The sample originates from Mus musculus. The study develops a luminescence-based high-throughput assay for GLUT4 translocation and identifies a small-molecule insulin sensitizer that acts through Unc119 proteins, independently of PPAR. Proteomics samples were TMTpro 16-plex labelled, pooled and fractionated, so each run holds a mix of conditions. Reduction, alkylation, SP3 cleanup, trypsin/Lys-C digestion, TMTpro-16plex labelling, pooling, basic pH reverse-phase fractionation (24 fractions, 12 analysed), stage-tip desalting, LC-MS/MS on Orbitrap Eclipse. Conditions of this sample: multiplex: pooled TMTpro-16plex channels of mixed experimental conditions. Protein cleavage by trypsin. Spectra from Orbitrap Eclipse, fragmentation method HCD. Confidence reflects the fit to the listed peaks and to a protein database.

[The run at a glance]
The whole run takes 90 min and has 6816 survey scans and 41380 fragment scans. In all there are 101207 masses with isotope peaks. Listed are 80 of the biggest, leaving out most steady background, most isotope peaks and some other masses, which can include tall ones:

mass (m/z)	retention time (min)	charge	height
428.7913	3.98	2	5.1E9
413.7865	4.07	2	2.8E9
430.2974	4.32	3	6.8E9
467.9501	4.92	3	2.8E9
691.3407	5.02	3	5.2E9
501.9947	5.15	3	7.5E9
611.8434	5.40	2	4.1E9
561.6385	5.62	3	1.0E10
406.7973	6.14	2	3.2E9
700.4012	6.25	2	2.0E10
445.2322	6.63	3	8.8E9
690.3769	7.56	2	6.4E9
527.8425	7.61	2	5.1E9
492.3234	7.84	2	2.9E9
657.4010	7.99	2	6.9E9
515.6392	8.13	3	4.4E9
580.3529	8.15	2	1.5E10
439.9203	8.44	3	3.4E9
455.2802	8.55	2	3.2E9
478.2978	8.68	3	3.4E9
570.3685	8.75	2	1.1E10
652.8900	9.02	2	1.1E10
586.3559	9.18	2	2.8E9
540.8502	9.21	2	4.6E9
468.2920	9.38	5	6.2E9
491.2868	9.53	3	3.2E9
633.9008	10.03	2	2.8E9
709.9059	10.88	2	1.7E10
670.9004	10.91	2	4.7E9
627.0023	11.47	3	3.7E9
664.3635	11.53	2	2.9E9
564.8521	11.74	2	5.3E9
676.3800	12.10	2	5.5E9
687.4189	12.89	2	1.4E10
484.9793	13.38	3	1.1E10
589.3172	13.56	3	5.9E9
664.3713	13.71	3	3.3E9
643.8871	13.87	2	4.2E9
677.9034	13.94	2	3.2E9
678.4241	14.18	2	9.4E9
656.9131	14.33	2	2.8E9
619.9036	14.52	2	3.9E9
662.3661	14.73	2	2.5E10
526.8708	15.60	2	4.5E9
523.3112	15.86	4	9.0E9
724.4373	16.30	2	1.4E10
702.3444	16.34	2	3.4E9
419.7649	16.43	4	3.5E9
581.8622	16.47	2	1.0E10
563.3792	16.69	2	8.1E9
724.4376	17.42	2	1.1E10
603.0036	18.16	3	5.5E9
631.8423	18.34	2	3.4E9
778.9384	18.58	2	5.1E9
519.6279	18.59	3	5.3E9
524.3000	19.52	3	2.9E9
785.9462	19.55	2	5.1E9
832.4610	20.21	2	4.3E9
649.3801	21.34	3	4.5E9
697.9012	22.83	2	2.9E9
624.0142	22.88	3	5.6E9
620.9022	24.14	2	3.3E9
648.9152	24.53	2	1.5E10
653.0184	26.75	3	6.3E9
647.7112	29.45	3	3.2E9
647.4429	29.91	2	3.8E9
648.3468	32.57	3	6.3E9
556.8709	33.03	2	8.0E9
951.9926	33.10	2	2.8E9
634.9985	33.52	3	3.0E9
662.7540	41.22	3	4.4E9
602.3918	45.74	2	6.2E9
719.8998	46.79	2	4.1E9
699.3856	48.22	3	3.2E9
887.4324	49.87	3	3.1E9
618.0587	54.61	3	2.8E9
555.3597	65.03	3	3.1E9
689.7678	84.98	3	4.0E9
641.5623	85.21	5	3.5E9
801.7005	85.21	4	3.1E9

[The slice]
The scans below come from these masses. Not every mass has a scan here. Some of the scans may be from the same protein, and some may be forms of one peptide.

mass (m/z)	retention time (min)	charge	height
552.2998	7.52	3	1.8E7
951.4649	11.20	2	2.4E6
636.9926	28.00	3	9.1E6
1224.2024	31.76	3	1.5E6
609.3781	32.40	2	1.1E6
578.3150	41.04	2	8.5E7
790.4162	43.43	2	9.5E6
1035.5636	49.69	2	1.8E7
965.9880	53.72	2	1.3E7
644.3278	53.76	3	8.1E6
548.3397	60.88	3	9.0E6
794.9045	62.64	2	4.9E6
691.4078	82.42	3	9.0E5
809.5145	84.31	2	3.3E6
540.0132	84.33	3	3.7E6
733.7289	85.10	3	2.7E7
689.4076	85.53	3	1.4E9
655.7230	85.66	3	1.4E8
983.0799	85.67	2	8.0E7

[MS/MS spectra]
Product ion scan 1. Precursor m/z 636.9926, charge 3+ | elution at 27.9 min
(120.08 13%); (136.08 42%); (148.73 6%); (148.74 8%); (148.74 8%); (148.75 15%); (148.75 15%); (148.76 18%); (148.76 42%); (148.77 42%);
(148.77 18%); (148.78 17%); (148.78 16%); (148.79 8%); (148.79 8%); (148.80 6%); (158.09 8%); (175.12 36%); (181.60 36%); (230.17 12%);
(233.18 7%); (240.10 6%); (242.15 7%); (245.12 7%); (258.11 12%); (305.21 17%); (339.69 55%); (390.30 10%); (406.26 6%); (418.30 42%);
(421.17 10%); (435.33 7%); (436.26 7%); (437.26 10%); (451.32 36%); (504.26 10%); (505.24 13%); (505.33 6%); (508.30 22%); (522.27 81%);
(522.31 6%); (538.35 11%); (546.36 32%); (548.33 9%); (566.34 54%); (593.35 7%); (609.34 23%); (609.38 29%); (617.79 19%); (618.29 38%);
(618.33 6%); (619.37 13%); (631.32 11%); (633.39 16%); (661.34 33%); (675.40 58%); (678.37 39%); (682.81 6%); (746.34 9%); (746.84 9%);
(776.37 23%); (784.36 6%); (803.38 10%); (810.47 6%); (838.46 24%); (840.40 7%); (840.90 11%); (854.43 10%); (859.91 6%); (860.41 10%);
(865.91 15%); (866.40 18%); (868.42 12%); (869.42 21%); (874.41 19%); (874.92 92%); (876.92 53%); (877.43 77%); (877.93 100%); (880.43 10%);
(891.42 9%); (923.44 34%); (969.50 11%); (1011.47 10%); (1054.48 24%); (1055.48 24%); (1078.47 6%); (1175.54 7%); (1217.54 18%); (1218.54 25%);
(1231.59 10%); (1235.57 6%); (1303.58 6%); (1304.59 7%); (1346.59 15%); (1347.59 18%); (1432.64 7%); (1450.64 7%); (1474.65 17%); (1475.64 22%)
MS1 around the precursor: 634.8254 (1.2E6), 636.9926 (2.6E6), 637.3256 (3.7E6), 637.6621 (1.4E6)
Peptide: [TMTpro]-LQEYMFDRPYSR
P(correct): 0.99
Protein: Metalloendopeptidase OMA1, mitochondrial (Oma1, Q9D8H7)
Ions assigned: immonium F (120.08), immonium Y (136.08), y1-NH3 (158.09), y1 (175.12), y2-NH3 (245.12), intact tag (305.21), y5++ (339.69), a1 (390.30), b1 (418.30), internal QEY (421.17), y4-H2O (504.26), y4-NH3 (505.24), y4 (522.27), b2 (546.36), y9++ (617.79), p-NH3+++ (631.32), y5-NH3 (661.34), b3 (675.40), y5 (678.37), y11++ (746.34), y11++ 13C (746.84), y6-NH3 (776.37), a4 (810.47), b4 (838.46), y7-NH3 (923.44), b5 (969.50), y8-NH3 (1054.48), y8-NH3 13C (1055.48), y9-NH3 (1217.54), y9-NH3 13C (1218.54), b7 (1231.59), y10-NH3 (1346.59), y10-NH3 13C (1347.59), y11-NH3 (1474.65), y11-NH3 13C (1475.64)

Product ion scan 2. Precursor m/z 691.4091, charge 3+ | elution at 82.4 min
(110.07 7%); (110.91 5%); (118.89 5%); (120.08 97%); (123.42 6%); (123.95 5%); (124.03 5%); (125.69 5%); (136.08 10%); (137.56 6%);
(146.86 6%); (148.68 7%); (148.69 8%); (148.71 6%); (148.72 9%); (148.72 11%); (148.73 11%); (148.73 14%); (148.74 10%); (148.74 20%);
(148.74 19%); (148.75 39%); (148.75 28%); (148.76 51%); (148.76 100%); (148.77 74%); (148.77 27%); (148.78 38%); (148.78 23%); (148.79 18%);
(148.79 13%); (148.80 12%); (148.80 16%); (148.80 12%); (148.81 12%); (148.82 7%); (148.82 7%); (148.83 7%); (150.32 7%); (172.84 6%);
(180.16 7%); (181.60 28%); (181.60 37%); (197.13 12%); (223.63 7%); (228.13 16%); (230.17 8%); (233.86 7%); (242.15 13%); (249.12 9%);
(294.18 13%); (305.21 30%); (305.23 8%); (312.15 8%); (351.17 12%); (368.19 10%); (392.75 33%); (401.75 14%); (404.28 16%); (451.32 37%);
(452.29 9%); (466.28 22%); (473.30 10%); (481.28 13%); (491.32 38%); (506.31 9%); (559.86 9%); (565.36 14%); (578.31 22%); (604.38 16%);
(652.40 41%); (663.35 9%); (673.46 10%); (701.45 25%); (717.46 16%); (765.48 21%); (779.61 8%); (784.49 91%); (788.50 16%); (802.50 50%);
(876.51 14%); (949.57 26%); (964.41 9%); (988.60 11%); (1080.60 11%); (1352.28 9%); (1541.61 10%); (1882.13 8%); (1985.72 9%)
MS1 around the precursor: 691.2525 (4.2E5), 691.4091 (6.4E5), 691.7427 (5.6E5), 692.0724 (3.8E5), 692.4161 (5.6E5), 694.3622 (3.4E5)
Peptide: [TMTpro]-VSPLTFMVQLSNK[TMTpro]
P(correct): 0.99
Protein: DNA polymerase alpha catalytic subunit (Pola1, P33609)
Ions assigned: immonium F (120.08), intact tag (305.21), b1 (404.28), y1 (451.32), b2-H2O (473.30), b2 (491.32), y2 (565.36), y3 (652.40), a4 (673.46), b4 (701.45), y4 (765.48), b5-H2O (784.49), b5 (802.50), y5-NH3 (876.51), b6 (949.57), b7 (1080.60)

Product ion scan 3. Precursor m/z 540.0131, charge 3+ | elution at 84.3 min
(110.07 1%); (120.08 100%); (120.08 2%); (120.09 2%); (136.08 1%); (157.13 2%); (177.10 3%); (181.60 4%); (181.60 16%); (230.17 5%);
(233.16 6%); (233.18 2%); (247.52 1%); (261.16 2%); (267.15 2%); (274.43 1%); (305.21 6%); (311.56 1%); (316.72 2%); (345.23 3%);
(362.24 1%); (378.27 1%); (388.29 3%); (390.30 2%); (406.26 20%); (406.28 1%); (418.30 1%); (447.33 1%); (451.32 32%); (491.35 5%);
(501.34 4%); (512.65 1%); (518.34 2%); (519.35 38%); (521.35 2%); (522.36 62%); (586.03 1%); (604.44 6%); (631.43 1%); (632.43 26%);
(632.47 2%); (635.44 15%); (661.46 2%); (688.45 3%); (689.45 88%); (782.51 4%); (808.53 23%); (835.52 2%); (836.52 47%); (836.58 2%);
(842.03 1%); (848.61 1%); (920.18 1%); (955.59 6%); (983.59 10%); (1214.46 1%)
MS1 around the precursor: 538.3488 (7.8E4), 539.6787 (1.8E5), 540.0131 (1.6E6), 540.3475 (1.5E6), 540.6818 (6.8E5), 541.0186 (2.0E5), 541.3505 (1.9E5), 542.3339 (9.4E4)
Peptide: [TMTpro]-TLIGFFLAK[TMTpro]
P(correct): 0.99
Protein: DNA polymerase alpha catalytic subunit (Pola1, P33609)
Ions assigned: immonium F (120.08), internal FL-CO (233.16), internal FL (261.16), intact tag (305.21), a1 (378.27), b1 (406.26), y1 (451.32), a2 (491.35), b2-H2O (501.34), b2 (519.35), y2 (522.36), a3 (604.44), b3 (632.43), y3 (635.44), a4 (661.46), b4 (689.45), y4 (782.51), a5 (808.53), b5 (836.52), a6 (955.59), b6 (983.59)

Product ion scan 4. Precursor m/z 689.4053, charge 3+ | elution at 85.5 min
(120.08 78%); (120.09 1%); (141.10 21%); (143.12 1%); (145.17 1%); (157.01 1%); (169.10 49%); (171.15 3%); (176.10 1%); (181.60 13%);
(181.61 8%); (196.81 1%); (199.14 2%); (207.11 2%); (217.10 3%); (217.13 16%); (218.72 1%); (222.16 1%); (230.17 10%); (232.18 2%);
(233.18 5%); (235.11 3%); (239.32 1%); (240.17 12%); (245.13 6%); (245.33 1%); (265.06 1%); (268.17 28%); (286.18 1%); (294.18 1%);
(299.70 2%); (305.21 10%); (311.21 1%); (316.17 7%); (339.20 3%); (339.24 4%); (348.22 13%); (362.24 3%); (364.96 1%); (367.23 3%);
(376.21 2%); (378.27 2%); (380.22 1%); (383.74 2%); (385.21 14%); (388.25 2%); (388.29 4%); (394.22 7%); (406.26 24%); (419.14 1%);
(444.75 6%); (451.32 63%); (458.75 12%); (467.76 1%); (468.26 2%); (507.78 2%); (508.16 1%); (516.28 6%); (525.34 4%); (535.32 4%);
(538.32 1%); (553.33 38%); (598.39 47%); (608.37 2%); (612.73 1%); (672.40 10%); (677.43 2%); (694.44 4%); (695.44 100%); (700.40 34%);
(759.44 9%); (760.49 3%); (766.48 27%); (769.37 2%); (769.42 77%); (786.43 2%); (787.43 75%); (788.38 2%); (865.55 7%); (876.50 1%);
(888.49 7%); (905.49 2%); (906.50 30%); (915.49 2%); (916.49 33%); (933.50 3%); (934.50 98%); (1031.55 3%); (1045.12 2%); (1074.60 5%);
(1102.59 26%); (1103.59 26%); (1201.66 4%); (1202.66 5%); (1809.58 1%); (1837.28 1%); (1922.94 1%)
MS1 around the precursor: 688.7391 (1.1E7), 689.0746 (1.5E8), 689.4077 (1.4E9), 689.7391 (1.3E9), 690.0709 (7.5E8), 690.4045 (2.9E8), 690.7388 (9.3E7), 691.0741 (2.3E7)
Peptide: [TMTpro]-TFFSFPAVVAPFK[TMTpro]
P(correct): 0.99
Protein: Glycine--tRNA ligase (Gars1, Q9CZD3)
Ions assigned: immonium F (120.08), internal PA-CO (141.10), internal PA (169.10), internal VV-CO (171.15), internal VV (199.14), internal FS-CO (207.11), internal FS-H2O (217.10), internal FP-CO (217.13), internal FS (235.11), internal FP (245.13), internal PAV (268.17), y2++ (299.70), intact tag (305.21), internal FPA (316.17), y3++ (348.22), internal PAVV (367.23), a1 (378.27), y4++ (383.74), b1 (406.26), y1 (451.32), a2 (525.34), b2-H2O (535.32), b2 (553.33), y2 (598.39), a3 (672.40), y3-H2O (677.43), y3 (695.44), b3 (700.40), a4 (759.44), y4 (766.48), b4-H2O (769.42), b4 (787.43), y5 (865.55), a5 (906.50), b5-H2O (916.49), b5 (934.50), b6 (1031.55), a7 (1074.60), b7 (1102.59), b7 13C (1103.59), b8 (1201.66), b8 13C (1202.66)

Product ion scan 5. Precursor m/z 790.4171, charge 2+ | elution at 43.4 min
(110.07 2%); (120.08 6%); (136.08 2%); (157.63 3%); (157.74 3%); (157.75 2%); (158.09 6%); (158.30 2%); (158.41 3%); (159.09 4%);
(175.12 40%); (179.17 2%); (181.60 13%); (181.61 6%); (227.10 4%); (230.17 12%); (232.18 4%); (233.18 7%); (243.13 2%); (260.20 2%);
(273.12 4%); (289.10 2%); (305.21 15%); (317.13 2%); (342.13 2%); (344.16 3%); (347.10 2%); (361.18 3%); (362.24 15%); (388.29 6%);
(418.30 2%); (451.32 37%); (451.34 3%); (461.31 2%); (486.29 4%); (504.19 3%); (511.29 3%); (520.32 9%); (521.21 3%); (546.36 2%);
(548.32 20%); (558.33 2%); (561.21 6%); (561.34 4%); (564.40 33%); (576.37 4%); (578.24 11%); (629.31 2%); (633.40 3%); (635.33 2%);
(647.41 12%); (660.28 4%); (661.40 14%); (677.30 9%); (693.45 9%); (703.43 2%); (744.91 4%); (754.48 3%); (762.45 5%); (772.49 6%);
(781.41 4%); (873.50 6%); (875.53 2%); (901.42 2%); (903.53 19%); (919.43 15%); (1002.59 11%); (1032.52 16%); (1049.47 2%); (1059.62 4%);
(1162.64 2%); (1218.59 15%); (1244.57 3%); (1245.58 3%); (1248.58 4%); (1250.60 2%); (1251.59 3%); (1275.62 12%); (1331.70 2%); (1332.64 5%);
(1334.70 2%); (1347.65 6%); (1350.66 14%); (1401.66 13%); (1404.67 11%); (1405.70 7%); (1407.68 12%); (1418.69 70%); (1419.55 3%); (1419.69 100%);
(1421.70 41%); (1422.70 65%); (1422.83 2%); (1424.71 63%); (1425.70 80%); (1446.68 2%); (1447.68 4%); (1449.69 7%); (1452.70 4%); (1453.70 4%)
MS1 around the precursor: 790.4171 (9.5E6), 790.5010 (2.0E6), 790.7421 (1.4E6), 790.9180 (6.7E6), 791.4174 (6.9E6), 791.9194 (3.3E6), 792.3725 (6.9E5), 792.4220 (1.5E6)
Peptide: [TMTpro]-GWIEIVGC[Carbamidomethyl]ADR
P(correct): 0.99
Protein: Glycine--tRNA ligase (Gars1, Q9CZD3)
Ions assigned: y1-NH3 (158.09), immonium W (159.09), y1 (175.12), y2-NH3 (273.12), internal GC[Carbamidomethyl]A (289.10), intact tag (305.21), internal VGC[Carbamidomethyl] (317.13), y3-NH3 (344.16), internal C[Carbamidomethyl]AD (347.10), y3 (361.18), b1 (362.24), y4-NH3 (504.19), a2 (520.32), y4 (521.21), b2 (548.32), y5-NH3 (561.21), y5 (578.24), a3 (633.40), y6-NH3 (660.28), b3 (661.40), y6 (677.30), p-H2O++ (781.41), a5 (875.53), y8-H2O (901.42), b5 (903.53), y8 (919.43), b6 (1002.59), y9 (1032.52), b7 (1059.62), y10 (1218.59)

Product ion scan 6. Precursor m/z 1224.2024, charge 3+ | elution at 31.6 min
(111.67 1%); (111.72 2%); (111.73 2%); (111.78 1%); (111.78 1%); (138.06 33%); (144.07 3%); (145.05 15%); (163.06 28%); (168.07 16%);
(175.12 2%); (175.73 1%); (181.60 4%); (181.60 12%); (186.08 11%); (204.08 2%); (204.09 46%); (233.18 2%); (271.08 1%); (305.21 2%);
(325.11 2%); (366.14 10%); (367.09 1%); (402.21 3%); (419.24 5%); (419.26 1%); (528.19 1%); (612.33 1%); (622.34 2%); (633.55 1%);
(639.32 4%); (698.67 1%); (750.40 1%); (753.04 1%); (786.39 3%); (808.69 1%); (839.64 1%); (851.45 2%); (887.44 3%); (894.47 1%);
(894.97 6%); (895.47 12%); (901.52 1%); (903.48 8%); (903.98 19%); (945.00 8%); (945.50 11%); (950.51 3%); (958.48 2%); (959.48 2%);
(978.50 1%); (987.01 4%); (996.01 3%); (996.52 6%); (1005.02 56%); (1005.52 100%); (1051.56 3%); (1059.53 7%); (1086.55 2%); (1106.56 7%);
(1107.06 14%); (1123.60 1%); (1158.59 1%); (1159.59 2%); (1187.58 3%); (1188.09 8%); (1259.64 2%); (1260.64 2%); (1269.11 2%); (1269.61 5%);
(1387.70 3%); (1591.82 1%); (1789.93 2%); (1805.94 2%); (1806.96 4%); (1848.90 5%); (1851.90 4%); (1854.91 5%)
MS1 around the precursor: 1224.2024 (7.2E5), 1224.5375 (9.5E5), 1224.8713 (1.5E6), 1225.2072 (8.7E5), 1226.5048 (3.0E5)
Peptide: [TMTpro]-N[Glycan:HexNAc2Hex9]QTVTATFGYPFR
P(correct): 0.90
Protein: Synaptophysin-like protein 1 (Sypl1, O09117)
Ions assigned: oxonium HexNAc fragment (138.06), oxonium HexNAc fragment (144.07), oxonium HexNAc-2H2O (168.07), y1 (175.12), oxonium HexNAc-H2O (186.08), oxonium HexNAc (204.09), intact tag (305.21), oxonium HexHexNAc (366.14), y3-NH3 (402.21), y3 (419.24), b1 (419.26), oxonium Hex2HexNAc (528.19), y5 (639.32), y6 (786.39), y7 (887.44), Y0++ (903.48), y8 (958.48), y8 13C (959.48), Y1++ (1005.02), Y1++ 13C (1005.52), y9 (1059.53), Y2++ (1106.56), Y2++ 13C (1107.06), y10 (1158.59), Y3++ (1187.58), Y3++ 13C (1188.09), y11 (1259.64), y11 13C (1260.64), Y0 (1805.94), Y0 13C (1806.96)

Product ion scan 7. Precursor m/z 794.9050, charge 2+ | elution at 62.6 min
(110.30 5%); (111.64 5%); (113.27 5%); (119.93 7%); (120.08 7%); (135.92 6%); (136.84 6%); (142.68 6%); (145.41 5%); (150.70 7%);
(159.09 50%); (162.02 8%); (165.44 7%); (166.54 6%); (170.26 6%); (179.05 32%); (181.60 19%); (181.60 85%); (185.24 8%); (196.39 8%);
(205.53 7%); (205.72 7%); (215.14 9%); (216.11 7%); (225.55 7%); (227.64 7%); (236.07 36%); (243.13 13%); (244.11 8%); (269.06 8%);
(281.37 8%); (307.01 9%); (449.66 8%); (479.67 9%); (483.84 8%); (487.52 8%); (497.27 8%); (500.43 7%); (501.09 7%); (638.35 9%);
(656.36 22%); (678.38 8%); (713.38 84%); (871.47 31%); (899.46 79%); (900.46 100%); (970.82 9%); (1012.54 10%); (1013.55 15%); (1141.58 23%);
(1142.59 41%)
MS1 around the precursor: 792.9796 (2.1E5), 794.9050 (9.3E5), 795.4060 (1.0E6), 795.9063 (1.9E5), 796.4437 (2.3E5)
Peptide: [TMTpro]-TSYGWIEIVGC[Carbamidomethyl]
P(correct): 0.99
Protein: Glycine--tRNA ligase (Gars1, Q9CZD3)
Ions assigned: immonium W (159.09), y1 (179.05), y2 (236.07), b3-H2O (638.35), b3 (656.36), b4 (713.38), a5 (871.47), b5 (899.46), b6 (1012.54), b7 (1141.58)

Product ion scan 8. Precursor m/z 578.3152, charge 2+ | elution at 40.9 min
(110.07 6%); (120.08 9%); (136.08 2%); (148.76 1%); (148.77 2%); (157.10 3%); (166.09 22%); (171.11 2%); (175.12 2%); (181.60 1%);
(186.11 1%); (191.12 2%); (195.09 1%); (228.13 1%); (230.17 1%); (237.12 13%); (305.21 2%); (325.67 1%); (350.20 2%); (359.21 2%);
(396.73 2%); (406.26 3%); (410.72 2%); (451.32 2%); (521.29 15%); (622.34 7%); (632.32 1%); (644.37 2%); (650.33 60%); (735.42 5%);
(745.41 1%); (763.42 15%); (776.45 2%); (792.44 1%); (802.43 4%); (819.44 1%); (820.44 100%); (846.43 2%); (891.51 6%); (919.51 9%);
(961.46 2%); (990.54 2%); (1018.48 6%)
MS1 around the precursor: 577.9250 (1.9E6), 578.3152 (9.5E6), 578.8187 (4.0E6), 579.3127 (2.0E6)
Peptide: [TMTpro]-TDEIGVAF
P(correct): 0.99
Protein: Glycine--tRNA ligase (Gars1, Q9CZD3)
Ions assigned: immonium F (120.08), internal GV (157.10), y1 (166.09), internal IG (171.11), internal GVA (228.13), y2 (237.12), intact tag (305.21), b1 (406.26), b2 (521.29), a3 (622.34), b3-H2O (632.32), b3 (650.33), a4 (735.42), b4-H2O (745.41), b4 (763.42), a5 (792.44), b5-H2O (802.43), b5 (820.44), a6 (891.51), b6 (919.51), b7 (990.54)

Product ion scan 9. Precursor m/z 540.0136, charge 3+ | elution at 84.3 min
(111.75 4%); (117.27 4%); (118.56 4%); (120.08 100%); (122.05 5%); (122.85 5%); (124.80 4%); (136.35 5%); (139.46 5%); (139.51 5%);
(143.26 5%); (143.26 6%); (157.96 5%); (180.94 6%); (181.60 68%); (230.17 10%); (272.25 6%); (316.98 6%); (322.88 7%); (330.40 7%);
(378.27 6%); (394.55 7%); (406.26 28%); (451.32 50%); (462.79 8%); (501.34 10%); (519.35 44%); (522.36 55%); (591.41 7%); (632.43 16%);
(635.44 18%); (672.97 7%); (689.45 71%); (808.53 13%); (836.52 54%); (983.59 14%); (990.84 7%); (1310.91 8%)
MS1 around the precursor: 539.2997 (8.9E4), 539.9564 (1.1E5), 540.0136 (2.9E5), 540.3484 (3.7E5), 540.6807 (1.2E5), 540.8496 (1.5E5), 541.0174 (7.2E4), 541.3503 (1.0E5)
The same precursor as scan 3 and at about the same time. Recurring here: that scan's b2, b3, b4, b5, b6, y1, y2 and y3.
Peptide: [TMTpro]-TLIGFFLAK[TMTpro]
P(correct): 0.99
Protein: DNA polymerase alpha catalytic subunit (Pola1, P33609)
Ions assigned: immonium F (120.08), a1 (378.27), b1 (406.26), y1 (451.32), b2-H2O (501.34), b2 (519.35), y2 (522.36), b3 (632.43), y3 (635.44), b4 (689.45), a5 (808.53), b5 (836.52), b6 (983.59)

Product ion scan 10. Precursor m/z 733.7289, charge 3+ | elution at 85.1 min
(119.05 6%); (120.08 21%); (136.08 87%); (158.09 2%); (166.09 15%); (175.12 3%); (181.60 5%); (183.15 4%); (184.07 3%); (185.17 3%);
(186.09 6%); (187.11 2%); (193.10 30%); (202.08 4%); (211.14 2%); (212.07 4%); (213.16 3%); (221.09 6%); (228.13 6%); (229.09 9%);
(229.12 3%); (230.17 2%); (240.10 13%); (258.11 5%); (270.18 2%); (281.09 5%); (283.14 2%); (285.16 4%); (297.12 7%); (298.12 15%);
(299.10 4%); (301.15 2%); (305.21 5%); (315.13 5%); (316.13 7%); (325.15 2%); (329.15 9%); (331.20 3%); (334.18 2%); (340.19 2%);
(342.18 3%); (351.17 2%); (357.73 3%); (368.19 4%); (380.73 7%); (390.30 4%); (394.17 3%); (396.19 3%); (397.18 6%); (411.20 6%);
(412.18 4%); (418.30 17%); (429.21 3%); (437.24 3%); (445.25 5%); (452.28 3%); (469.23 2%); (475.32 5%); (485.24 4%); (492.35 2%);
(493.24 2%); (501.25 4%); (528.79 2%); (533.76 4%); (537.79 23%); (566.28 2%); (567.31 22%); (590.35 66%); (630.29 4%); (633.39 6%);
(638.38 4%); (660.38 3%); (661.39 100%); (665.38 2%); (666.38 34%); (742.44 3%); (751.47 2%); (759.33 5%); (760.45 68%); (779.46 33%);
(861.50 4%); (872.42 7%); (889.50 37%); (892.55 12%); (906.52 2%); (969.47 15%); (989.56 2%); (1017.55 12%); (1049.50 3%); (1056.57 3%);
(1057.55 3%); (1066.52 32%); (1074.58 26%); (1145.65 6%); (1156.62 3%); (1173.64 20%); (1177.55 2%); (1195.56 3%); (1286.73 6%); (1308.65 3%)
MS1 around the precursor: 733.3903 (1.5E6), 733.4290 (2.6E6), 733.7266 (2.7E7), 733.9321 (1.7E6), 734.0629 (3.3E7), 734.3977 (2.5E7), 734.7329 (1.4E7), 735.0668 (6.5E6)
Peptide: [TMTpro]-LGDAVEQGVINNSVLGYF
P(correct): 0.99
Protein: Glycine--tRNA ligase (Gars1, Q9CZD3)
Ions assigned: immonium F (120.08), immonium Y (136.08), internal QG-CO (158.09), y1 (166.09), internal NS-H2O (184.07), internal VI-CO (185.17), internal QG (186.09), internal SV (187.11), internal GY-CO (193.10), internal NS (202.08), internal VI (213.16), internal GY (221.09), internal IN (228.13), internal NN (229.09), internal VE (229.12), internal EQ-H2O (240.10), internal EQ (258.11), internal GVI (270.18), internal NSV-H2O (283.14), internal QGV (285.16), internal EQG-H2O (297.12), internal NNS-H2O (298.12), internal NSV (301.15), intact tag (305.21), internal EQG (315.13), internal NNS (316.13), y2 (329.15), internal LGY (334.18), internal INN (342.18), a1 (390.30), b1 (418.30), internal INNS (429.21), b2 (475.32), b3 (590.35), a4 (633.39), b4 (661.39), b5-H2O (742.44), b5 (760.45), a6 (861.50), b6 (889.50), a7 (989.56), b7 (1017.55), b8-H2O (1056.57), b8-NH3 (1057.55), b8 (1074.58), a9 (1145.65), b9-NH3 (1156.62), b9 (1173.64), b10 (1286.73)

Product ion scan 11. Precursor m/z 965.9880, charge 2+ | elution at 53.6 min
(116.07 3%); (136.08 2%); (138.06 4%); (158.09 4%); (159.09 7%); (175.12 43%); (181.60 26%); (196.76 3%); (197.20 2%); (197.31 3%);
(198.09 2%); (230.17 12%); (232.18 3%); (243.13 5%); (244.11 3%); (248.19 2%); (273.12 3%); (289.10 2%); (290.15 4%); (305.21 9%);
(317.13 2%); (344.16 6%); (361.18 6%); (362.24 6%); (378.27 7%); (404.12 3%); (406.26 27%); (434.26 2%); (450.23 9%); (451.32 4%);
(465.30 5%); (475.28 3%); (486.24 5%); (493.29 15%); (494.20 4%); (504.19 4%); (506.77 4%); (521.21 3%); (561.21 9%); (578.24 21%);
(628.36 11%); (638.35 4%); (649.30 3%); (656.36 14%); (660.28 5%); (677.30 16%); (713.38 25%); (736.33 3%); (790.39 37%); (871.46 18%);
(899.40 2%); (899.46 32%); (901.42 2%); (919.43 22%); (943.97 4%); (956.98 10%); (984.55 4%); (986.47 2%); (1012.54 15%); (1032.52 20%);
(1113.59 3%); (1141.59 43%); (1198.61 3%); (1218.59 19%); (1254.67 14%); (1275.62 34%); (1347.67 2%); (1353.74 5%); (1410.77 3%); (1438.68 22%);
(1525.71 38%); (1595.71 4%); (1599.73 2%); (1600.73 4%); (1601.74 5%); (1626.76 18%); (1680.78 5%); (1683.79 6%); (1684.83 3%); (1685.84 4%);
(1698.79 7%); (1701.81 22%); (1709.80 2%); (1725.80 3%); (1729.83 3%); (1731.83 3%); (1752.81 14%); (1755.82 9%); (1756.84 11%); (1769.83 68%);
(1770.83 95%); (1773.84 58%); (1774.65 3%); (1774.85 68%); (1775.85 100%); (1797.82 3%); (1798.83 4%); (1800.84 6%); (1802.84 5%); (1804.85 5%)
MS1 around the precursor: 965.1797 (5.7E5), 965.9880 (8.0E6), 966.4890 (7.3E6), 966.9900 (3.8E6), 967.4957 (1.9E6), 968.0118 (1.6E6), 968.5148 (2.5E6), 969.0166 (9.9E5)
Compared with scan 7, the neutral mass is about 342.17 Da heavier. The peaks in common include scan 7's b3, b4, b5, b6 and b7. Shifted by that mass: scan 7's y1 to 521.21 (y4 here), y2 to 578.24 (y5 here).
Peptide: [TMTpro]-TSYGWIEIVGC[Carbamidomethyl]ADR
P(correct): 0.99
Protein: Glycine--tRNA ligase (Gars1, Q9CZD3)
Ions assigned: immonium Y (136.08), y1-NH3 (158.09), immonium W (159.09), y1 (175.12), internal IE (243.13), internal GW (244.11), y2-NH3 (273.12), internal GC[Carbamidomethyl]A (289.10), y2 (290.15), intact tag (305.21), internal VGC[Carbamidomethyl] (317.13), y3-NH3 (344.16), y3 (361.18), a1 (378.27), internal GC[Carbamidomethyl]AD (404.12), b1 (406.26), a2 (465.30), b2-H2O (475.28), internal GWIE (486.24), b2 (493.29), internal SYGW (494.20), y4-NH3 (504.19), y4 (521.21), y5-NH3 (561.21), y5 (578.24), a3 (628.36), b3-H2O (638.35), b3 (656.36), y6-NH3 (660.28), y6 (677.30), b4 (713.38), y7 (790.39), a5 (871.46), b5 (899.46), y8-H2O (901.42), y8 (919.43), p-H2O++ (956.98), a6 (984.55), b6 (1012.54), y9 (1032.52), a7 (1113.59), b7 (1141.59), y10 (1218.59), b8 (1254.67), y11 (1275.62), b9 (1353.74), b10 (1410.77), y12 (1438.68), y13 (1525.71), b13 (1756.84)

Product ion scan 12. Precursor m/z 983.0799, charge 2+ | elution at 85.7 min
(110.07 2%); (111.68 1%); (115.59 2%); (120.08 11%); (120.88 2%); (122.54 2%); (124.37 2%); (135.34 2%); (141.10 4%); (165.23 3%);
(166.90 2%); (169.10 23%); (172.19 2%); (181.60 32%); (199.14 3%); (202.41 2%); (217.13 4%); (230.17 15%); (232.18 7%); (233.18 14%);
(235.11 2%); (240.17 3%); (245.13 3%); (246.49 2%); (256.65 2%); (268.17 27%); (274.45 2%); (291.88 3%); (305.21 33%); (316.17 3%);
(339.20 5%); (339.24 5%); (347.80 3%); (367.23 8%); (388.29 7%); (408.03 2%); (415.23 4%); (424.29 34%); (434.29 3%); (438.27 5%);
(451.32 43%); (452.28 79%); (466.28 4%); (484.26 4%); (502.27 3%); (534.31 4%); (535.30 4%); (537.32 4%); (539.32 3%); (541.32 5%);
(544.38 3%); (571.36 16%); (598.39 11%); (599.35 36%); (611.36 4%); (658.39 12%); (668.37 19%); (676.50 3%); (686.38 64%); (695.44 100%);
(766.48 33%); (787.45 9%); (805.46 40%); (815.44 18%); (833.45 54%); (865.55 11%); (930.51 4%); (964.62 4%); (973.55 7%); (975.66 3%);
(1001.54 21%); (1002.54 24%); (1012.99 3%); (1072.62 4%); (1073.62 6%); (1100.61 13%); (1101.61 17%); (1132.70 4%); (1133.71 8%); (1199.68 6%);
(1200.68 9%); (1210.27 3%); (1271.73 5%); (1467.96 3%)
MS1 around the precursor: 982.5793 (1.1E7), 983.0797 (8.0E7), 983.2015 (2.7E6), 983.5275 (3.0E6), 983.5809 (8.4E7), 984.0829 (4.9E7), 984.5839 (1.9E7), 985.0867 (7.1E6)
Relative to scan 4, this peptide measures about 101.05 Da lighter. Recurring here: that scan's y1, y2, y3, y4 and y5. Shifted by that mass: that scan's b2 to 452.28 (b1 here), b3 to 599.35 (b2 here), b4 to 686.38 (b3 here), b5 to 833.45 (b4 here), b6 to 930.51 (b5 here).
Peptide: [TMTpro]-FFSFPAVVAPFK[TMTpro]
P(correct): 0.99
Protein: Glycine--tRNA ligase (Gars1, Q9CZD3)
Ions assigned: immonium F (120.08), internal PA-CO (141.10), internal PA (169.10), internal VV (199.14), internal FP-CO (217.13), internal FS (235.11), internal FP (245.13), internal PAV (268.17), intact tag (305.21), internal FPA (316.17), internal PAVV (367.23), internal FPAV (415.23), a1 (424.29), y1-NH3 (434.29), internal PAVVA (438.27), y1 (451.32), b1 (452.28), a2 (571.36), y2 (598.39), b2 (599.35), a3 (658.39), b3-H2O (668.37), b3 (686.38), y3 (695.44), y4 (766.48), a4 (805.46), b4-H2O (815.44), b4 (833.45), y5 (865.55), b5 (930.51), y6 (964.62), a6 (973.55), b6 (1001.54), b6 13C (1002.54), a7 (1072.62), b7 (1100.61), b7 13C (1101.61), y8 (1132.70), b8 (1199.68)

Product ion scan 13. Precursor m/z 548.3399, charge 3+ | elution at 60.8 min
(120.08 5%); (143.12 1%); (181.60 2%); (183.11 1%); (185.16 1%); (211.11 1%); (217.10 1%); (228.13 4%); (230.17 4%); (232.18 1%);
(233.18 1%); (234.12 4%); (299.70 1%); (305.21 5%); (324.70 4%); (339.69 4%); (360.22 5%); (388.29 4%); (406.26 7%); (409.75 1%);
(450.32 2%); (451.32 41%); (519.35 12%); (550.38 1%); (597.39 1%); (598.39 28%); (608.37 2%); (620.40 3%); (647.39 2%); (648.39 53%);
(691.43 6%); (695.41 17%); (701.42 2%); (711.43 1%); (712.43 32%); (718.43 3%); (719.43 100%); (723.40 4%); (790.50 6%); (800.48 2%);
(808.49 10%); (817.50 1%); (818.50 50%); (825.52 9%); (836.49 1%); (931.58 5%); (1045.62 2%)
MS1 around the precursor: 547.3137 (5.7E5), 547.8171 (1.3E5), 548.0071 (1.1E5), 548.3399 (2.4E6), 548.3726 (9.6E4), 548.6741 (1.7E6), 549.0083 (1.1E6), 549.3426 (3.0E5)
Peptide: [TMTpro]-TLEAVLNFK[TMTpro]
P(correct): 0.99
Protein: Trafficking protein particle complex subunit 9 (Trappc9, Q3U0M1)
Ions assigned: immonium F (120.08), internal LN (228.13), y2++ (299.70), intact tag (305.21), b1 (406.26), y1 (451.32), b2 (519.35), y2 (598.39), a3 (620.40), b3 (648.39), a4 (691.43), y3-NH3 (695.41), b4-H2O (701.42), y3 (712.43), b4 (719.43), a5 (790.50), b5-H2O (800.48), y4-NH3 (808.49), b5 (818.50), y4 (825.52), b6 (931.58), b7 (1045.62)

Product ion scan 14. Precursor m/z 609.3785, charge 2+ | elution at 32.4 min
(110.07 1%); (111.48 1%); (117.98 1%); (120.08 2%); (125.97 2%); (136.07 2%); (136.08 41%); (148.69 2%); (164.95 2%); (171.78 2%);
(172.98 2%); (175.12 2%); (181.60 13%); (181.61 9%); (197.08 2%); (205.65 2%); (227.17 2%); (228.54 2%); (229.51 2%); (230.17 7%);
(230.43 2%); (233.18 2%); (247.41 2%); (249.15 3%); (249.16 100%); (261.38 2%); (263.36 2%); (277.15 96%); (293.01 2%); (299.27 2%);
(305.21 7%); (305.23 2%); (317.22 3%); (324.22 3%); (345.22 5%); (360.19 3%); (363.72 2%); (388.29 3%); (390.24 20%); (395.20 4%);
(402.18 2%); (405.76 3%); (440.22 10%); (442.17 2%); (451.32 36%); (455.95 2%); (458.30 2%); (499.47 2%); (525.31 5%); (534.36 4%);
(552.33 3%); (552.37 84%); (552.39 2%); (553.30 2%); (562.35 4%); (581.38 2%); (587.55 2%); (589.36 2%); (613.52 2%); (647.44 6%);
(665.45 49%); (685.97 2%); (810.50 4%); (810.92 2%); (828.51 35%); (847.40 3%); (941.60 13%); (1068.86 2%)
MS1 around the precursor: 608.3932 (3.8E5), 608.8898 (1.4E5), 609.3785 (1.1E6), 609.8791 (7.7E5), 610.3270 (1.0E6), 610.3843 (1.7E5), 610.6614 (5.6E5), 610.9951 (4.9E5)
Peptide: IYLYLTK[TMTpro]
P(correct): 0.98
Protein: Glycine--tRNA ligase (Gars1, Q9CZD3)
Ions assigned: immonium Y (136.08), a2 (249.16), b2 (277.15), intact tag (305.21), b3 (390.24), y4-H2O++ (405.76), internal YLY (440.22), y1 (451.32), a4 (525.31), y2-H2O (534.36), y2 (552.37), b4 (553.30), y3-H2O (647.44), y3 (665.45), y4-H2O (810.50), y4 (828.51), y5 (941.60)

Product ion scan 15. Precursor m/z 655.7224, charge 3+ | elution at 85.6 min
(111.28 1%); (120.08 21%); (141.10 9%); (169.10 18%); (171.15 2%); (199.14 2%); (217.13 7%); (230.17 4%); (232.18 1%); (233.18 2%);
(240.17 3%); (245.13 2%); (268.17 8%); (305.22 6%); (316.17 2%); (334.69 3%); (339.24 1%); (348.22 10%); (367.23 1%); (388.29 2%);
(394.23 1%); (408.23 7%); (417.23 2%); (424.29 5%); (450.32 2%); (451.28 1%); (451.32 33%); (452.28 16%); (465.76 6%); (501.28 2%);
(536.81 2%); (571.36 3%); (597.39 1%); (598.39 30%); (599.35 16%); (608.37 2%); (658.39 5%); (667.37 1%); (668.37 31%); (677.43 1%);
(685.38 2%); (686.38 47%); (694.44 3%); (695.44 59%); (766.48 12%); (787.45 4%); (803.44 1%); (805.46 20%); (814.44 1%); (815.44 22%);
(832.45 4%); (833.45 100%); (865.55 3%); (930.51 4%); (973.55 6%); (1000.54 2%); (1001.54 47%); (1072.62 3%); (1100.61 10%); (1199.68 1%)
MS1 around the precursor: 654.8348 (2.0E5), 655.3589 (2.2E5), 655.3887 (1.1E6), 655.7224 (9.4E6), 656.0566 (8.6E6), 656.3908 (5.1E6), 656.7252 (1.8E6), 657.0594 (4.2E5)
The same neutral mass as scan 12, at another charge and at about the same time. Recurring here: that scan's b6, b7, b8, y1, y2, y3, y4 and y5.
Peptide: [TMTpro]-FFSFPAVVAPFK[TMTpro]
P(correct): 0.99
Protein: Glycine--tRNA ligase (Gars1, Q9CZD3)
Ions assigned: immonium F (120.08), internal PA-CO (141.10), internal PA (169.10), internal VV-CO (171.15), internal VV (199.14), internal FP-CO (217.13), internal FP (245.13), internal PAV (268.17), intact tag (305.22), internal FPA (316.17), y3++ (348.22), internal PAVV (367.23), a1 (424.29), y1 (451.32), b1 (452.28), a2 (571.36), y2 (598.39), b2 (599.35), a3 (658.39), b3-H2O (668.37), y3-H2O (677.43), b3 (686.38), y3 (695.44), y4 (766.48), a4 (805.46), b4-H2O (815.44), b4 (833.45), y5 (865.55), b5 (930.51), a6 (973.55), b6 (1001.54), a7 (1072.62), b7 (1100.61), b8 (1199.68)

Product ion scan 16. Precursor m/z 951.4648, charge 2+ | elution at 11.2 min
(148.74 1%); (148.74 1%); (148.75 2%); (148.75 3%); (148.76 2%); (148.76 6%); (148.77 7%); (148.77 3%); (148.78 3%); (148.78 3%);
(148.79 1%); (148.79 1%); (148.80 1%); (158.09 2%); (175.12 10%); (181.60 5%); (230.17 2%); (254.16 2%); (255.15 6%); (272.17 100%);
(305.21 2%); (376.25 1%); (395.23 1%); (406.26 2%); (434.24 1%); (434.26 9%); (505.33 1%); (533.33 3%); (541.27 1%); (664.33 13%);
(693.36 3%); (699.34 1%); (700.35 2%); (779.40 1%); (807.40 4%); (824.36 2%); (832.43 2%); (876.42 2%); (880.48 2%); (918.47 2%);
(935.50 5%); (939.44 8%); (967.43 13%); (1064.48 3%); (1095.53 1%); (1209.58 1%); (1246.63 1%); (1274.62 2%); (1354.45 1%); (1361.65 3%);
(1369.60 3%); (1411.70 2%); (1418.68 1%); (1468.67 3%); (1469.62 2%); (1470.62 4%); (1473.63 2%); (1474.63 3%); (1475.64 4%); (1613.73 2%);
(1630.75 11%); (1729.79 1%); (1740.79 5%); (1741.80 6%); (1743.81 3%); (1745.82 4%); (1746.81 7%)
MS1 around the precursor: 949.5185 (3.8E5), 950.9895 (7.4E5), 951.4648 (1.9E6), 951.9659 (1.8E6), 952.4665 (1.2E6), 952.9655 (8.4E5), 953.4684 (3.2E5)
Peptide: [TMTpro]-EVC[Carbamidomethyl]NC[Carbamidomethyl]PPLSGPDPR
P(correct): 0.99
Protein: Metalloendopeptidase OMA1, mitochondrial (Oma1, Q9D8H7)
Ions assigned: y1-NH3 (158.09), y1 (175.12), y2-H2O (254.16), y2-NH3 (255.15), y2 (272.17), intact tag (305.21), internal PPLS (395.23), a1 (406.26), b1 (434.26), a2 (505.33), b2 (533.33), y5 (541.27), b3 (693.36), a4 (779.40), b4 (807.40), y9-NH3 (918.47), y9 (935.50), a5 (939.44), b5 (967.43), b6 (1064.48), y10 (1095.53), y11 (1209.58), a8 (1246.63), b8 (1274.62), b9 (1361.65), y12 (1369.60), b10 (1418.68), y13 (1468.67), b12-NH3 (1613.73), b12 (1630.75)

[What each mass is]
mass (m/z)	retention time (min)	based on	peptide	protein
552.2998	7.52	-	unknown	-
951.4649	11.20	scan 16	[TMTpro]-EVC[Carbamidomethyl]NC[Carbamidomethyl]PPLSGPDPR	Oma1
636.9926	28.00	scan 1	[TMTpro]-LQEYMFDRPYSR	Oma1
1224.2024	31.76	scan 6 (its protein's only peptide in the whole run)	[TMTpro]-N[Glycan:HexNAc2Hex9]QTVTATFGYPFR	Sypl1 (rests on one peptide)
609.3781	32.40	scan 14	IYLYLTK[TMTpro]	Gars1
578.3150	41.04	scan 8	[TMTpro]-TDEIGVAF	Gars1
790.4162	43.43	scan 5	[TMTpro]-GWIEIVGC[Carbamidomethyl]ADR	Gars1
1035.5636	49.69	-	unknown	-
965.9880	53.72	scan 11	[TMTpro]-TSYGWIEIVGC[Carbamidomethyl]ADR	Gars1
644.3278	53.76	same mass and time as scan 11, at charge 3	[TMTpro]-TSYGWIEIVGC[Carbamidomethyl]ADR	Gars1
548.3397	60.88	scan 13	[TMTpro]-TLEAVLNFK[TMTpro]	Trappc9
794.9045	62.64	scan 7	[TMTpro]-TSYGWIEIVGC[Carbamidomethyl]	Gars1
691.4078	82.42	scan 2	[TMTpro]-VSPLTFMVQLSNK[TMTpro]	Pola1
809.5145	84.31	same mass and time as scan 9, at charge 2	[TMTpro]-TLIGFFLAK[TMTpro]	Pola1
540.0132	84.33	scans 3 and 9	[TMTpro]-TLIGFFLAK[TMTpro]	Pola1
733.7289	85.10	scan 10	[TMTpro]-LGDAVEQGVINNSVLGYF	Gars1
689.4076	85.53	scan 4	[TMTpro]-TFFSFPAVVAPFK[TMTpro]	Gars1
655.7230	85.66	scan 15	[TMTpro]-FFSFPAVVAPFK[TMTpro]	Gars1
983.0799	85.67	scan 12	[TMTpro]-FFSFPAVVAPFK[TMTpro]	Gars1

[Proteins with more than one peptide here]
- Scans 1 and 16: 2 peptides of Metalloendopeptidase OMA1, mitochondrial (Oma1, Q9D8H7). These scans cover residues 374-385 and 457-470 of its 521 residues.
- Scans 2, 3 and 9: 2 peptides of DNA polymerase alpha catalytic subunit (Pola1, P33609). These scans cover residues 621-629 and 1321-1333 of its 1465 residues.
- Scans 4, 5, 7, 8, 10, 11, 12, 14 and 15: 8 peptides of Glycine--tRNA ligase (Gars1, Q9CZD3). These scans cover residues 382-399, 403-409, 441-454, 593-605 and 651-658 of its 729 residues.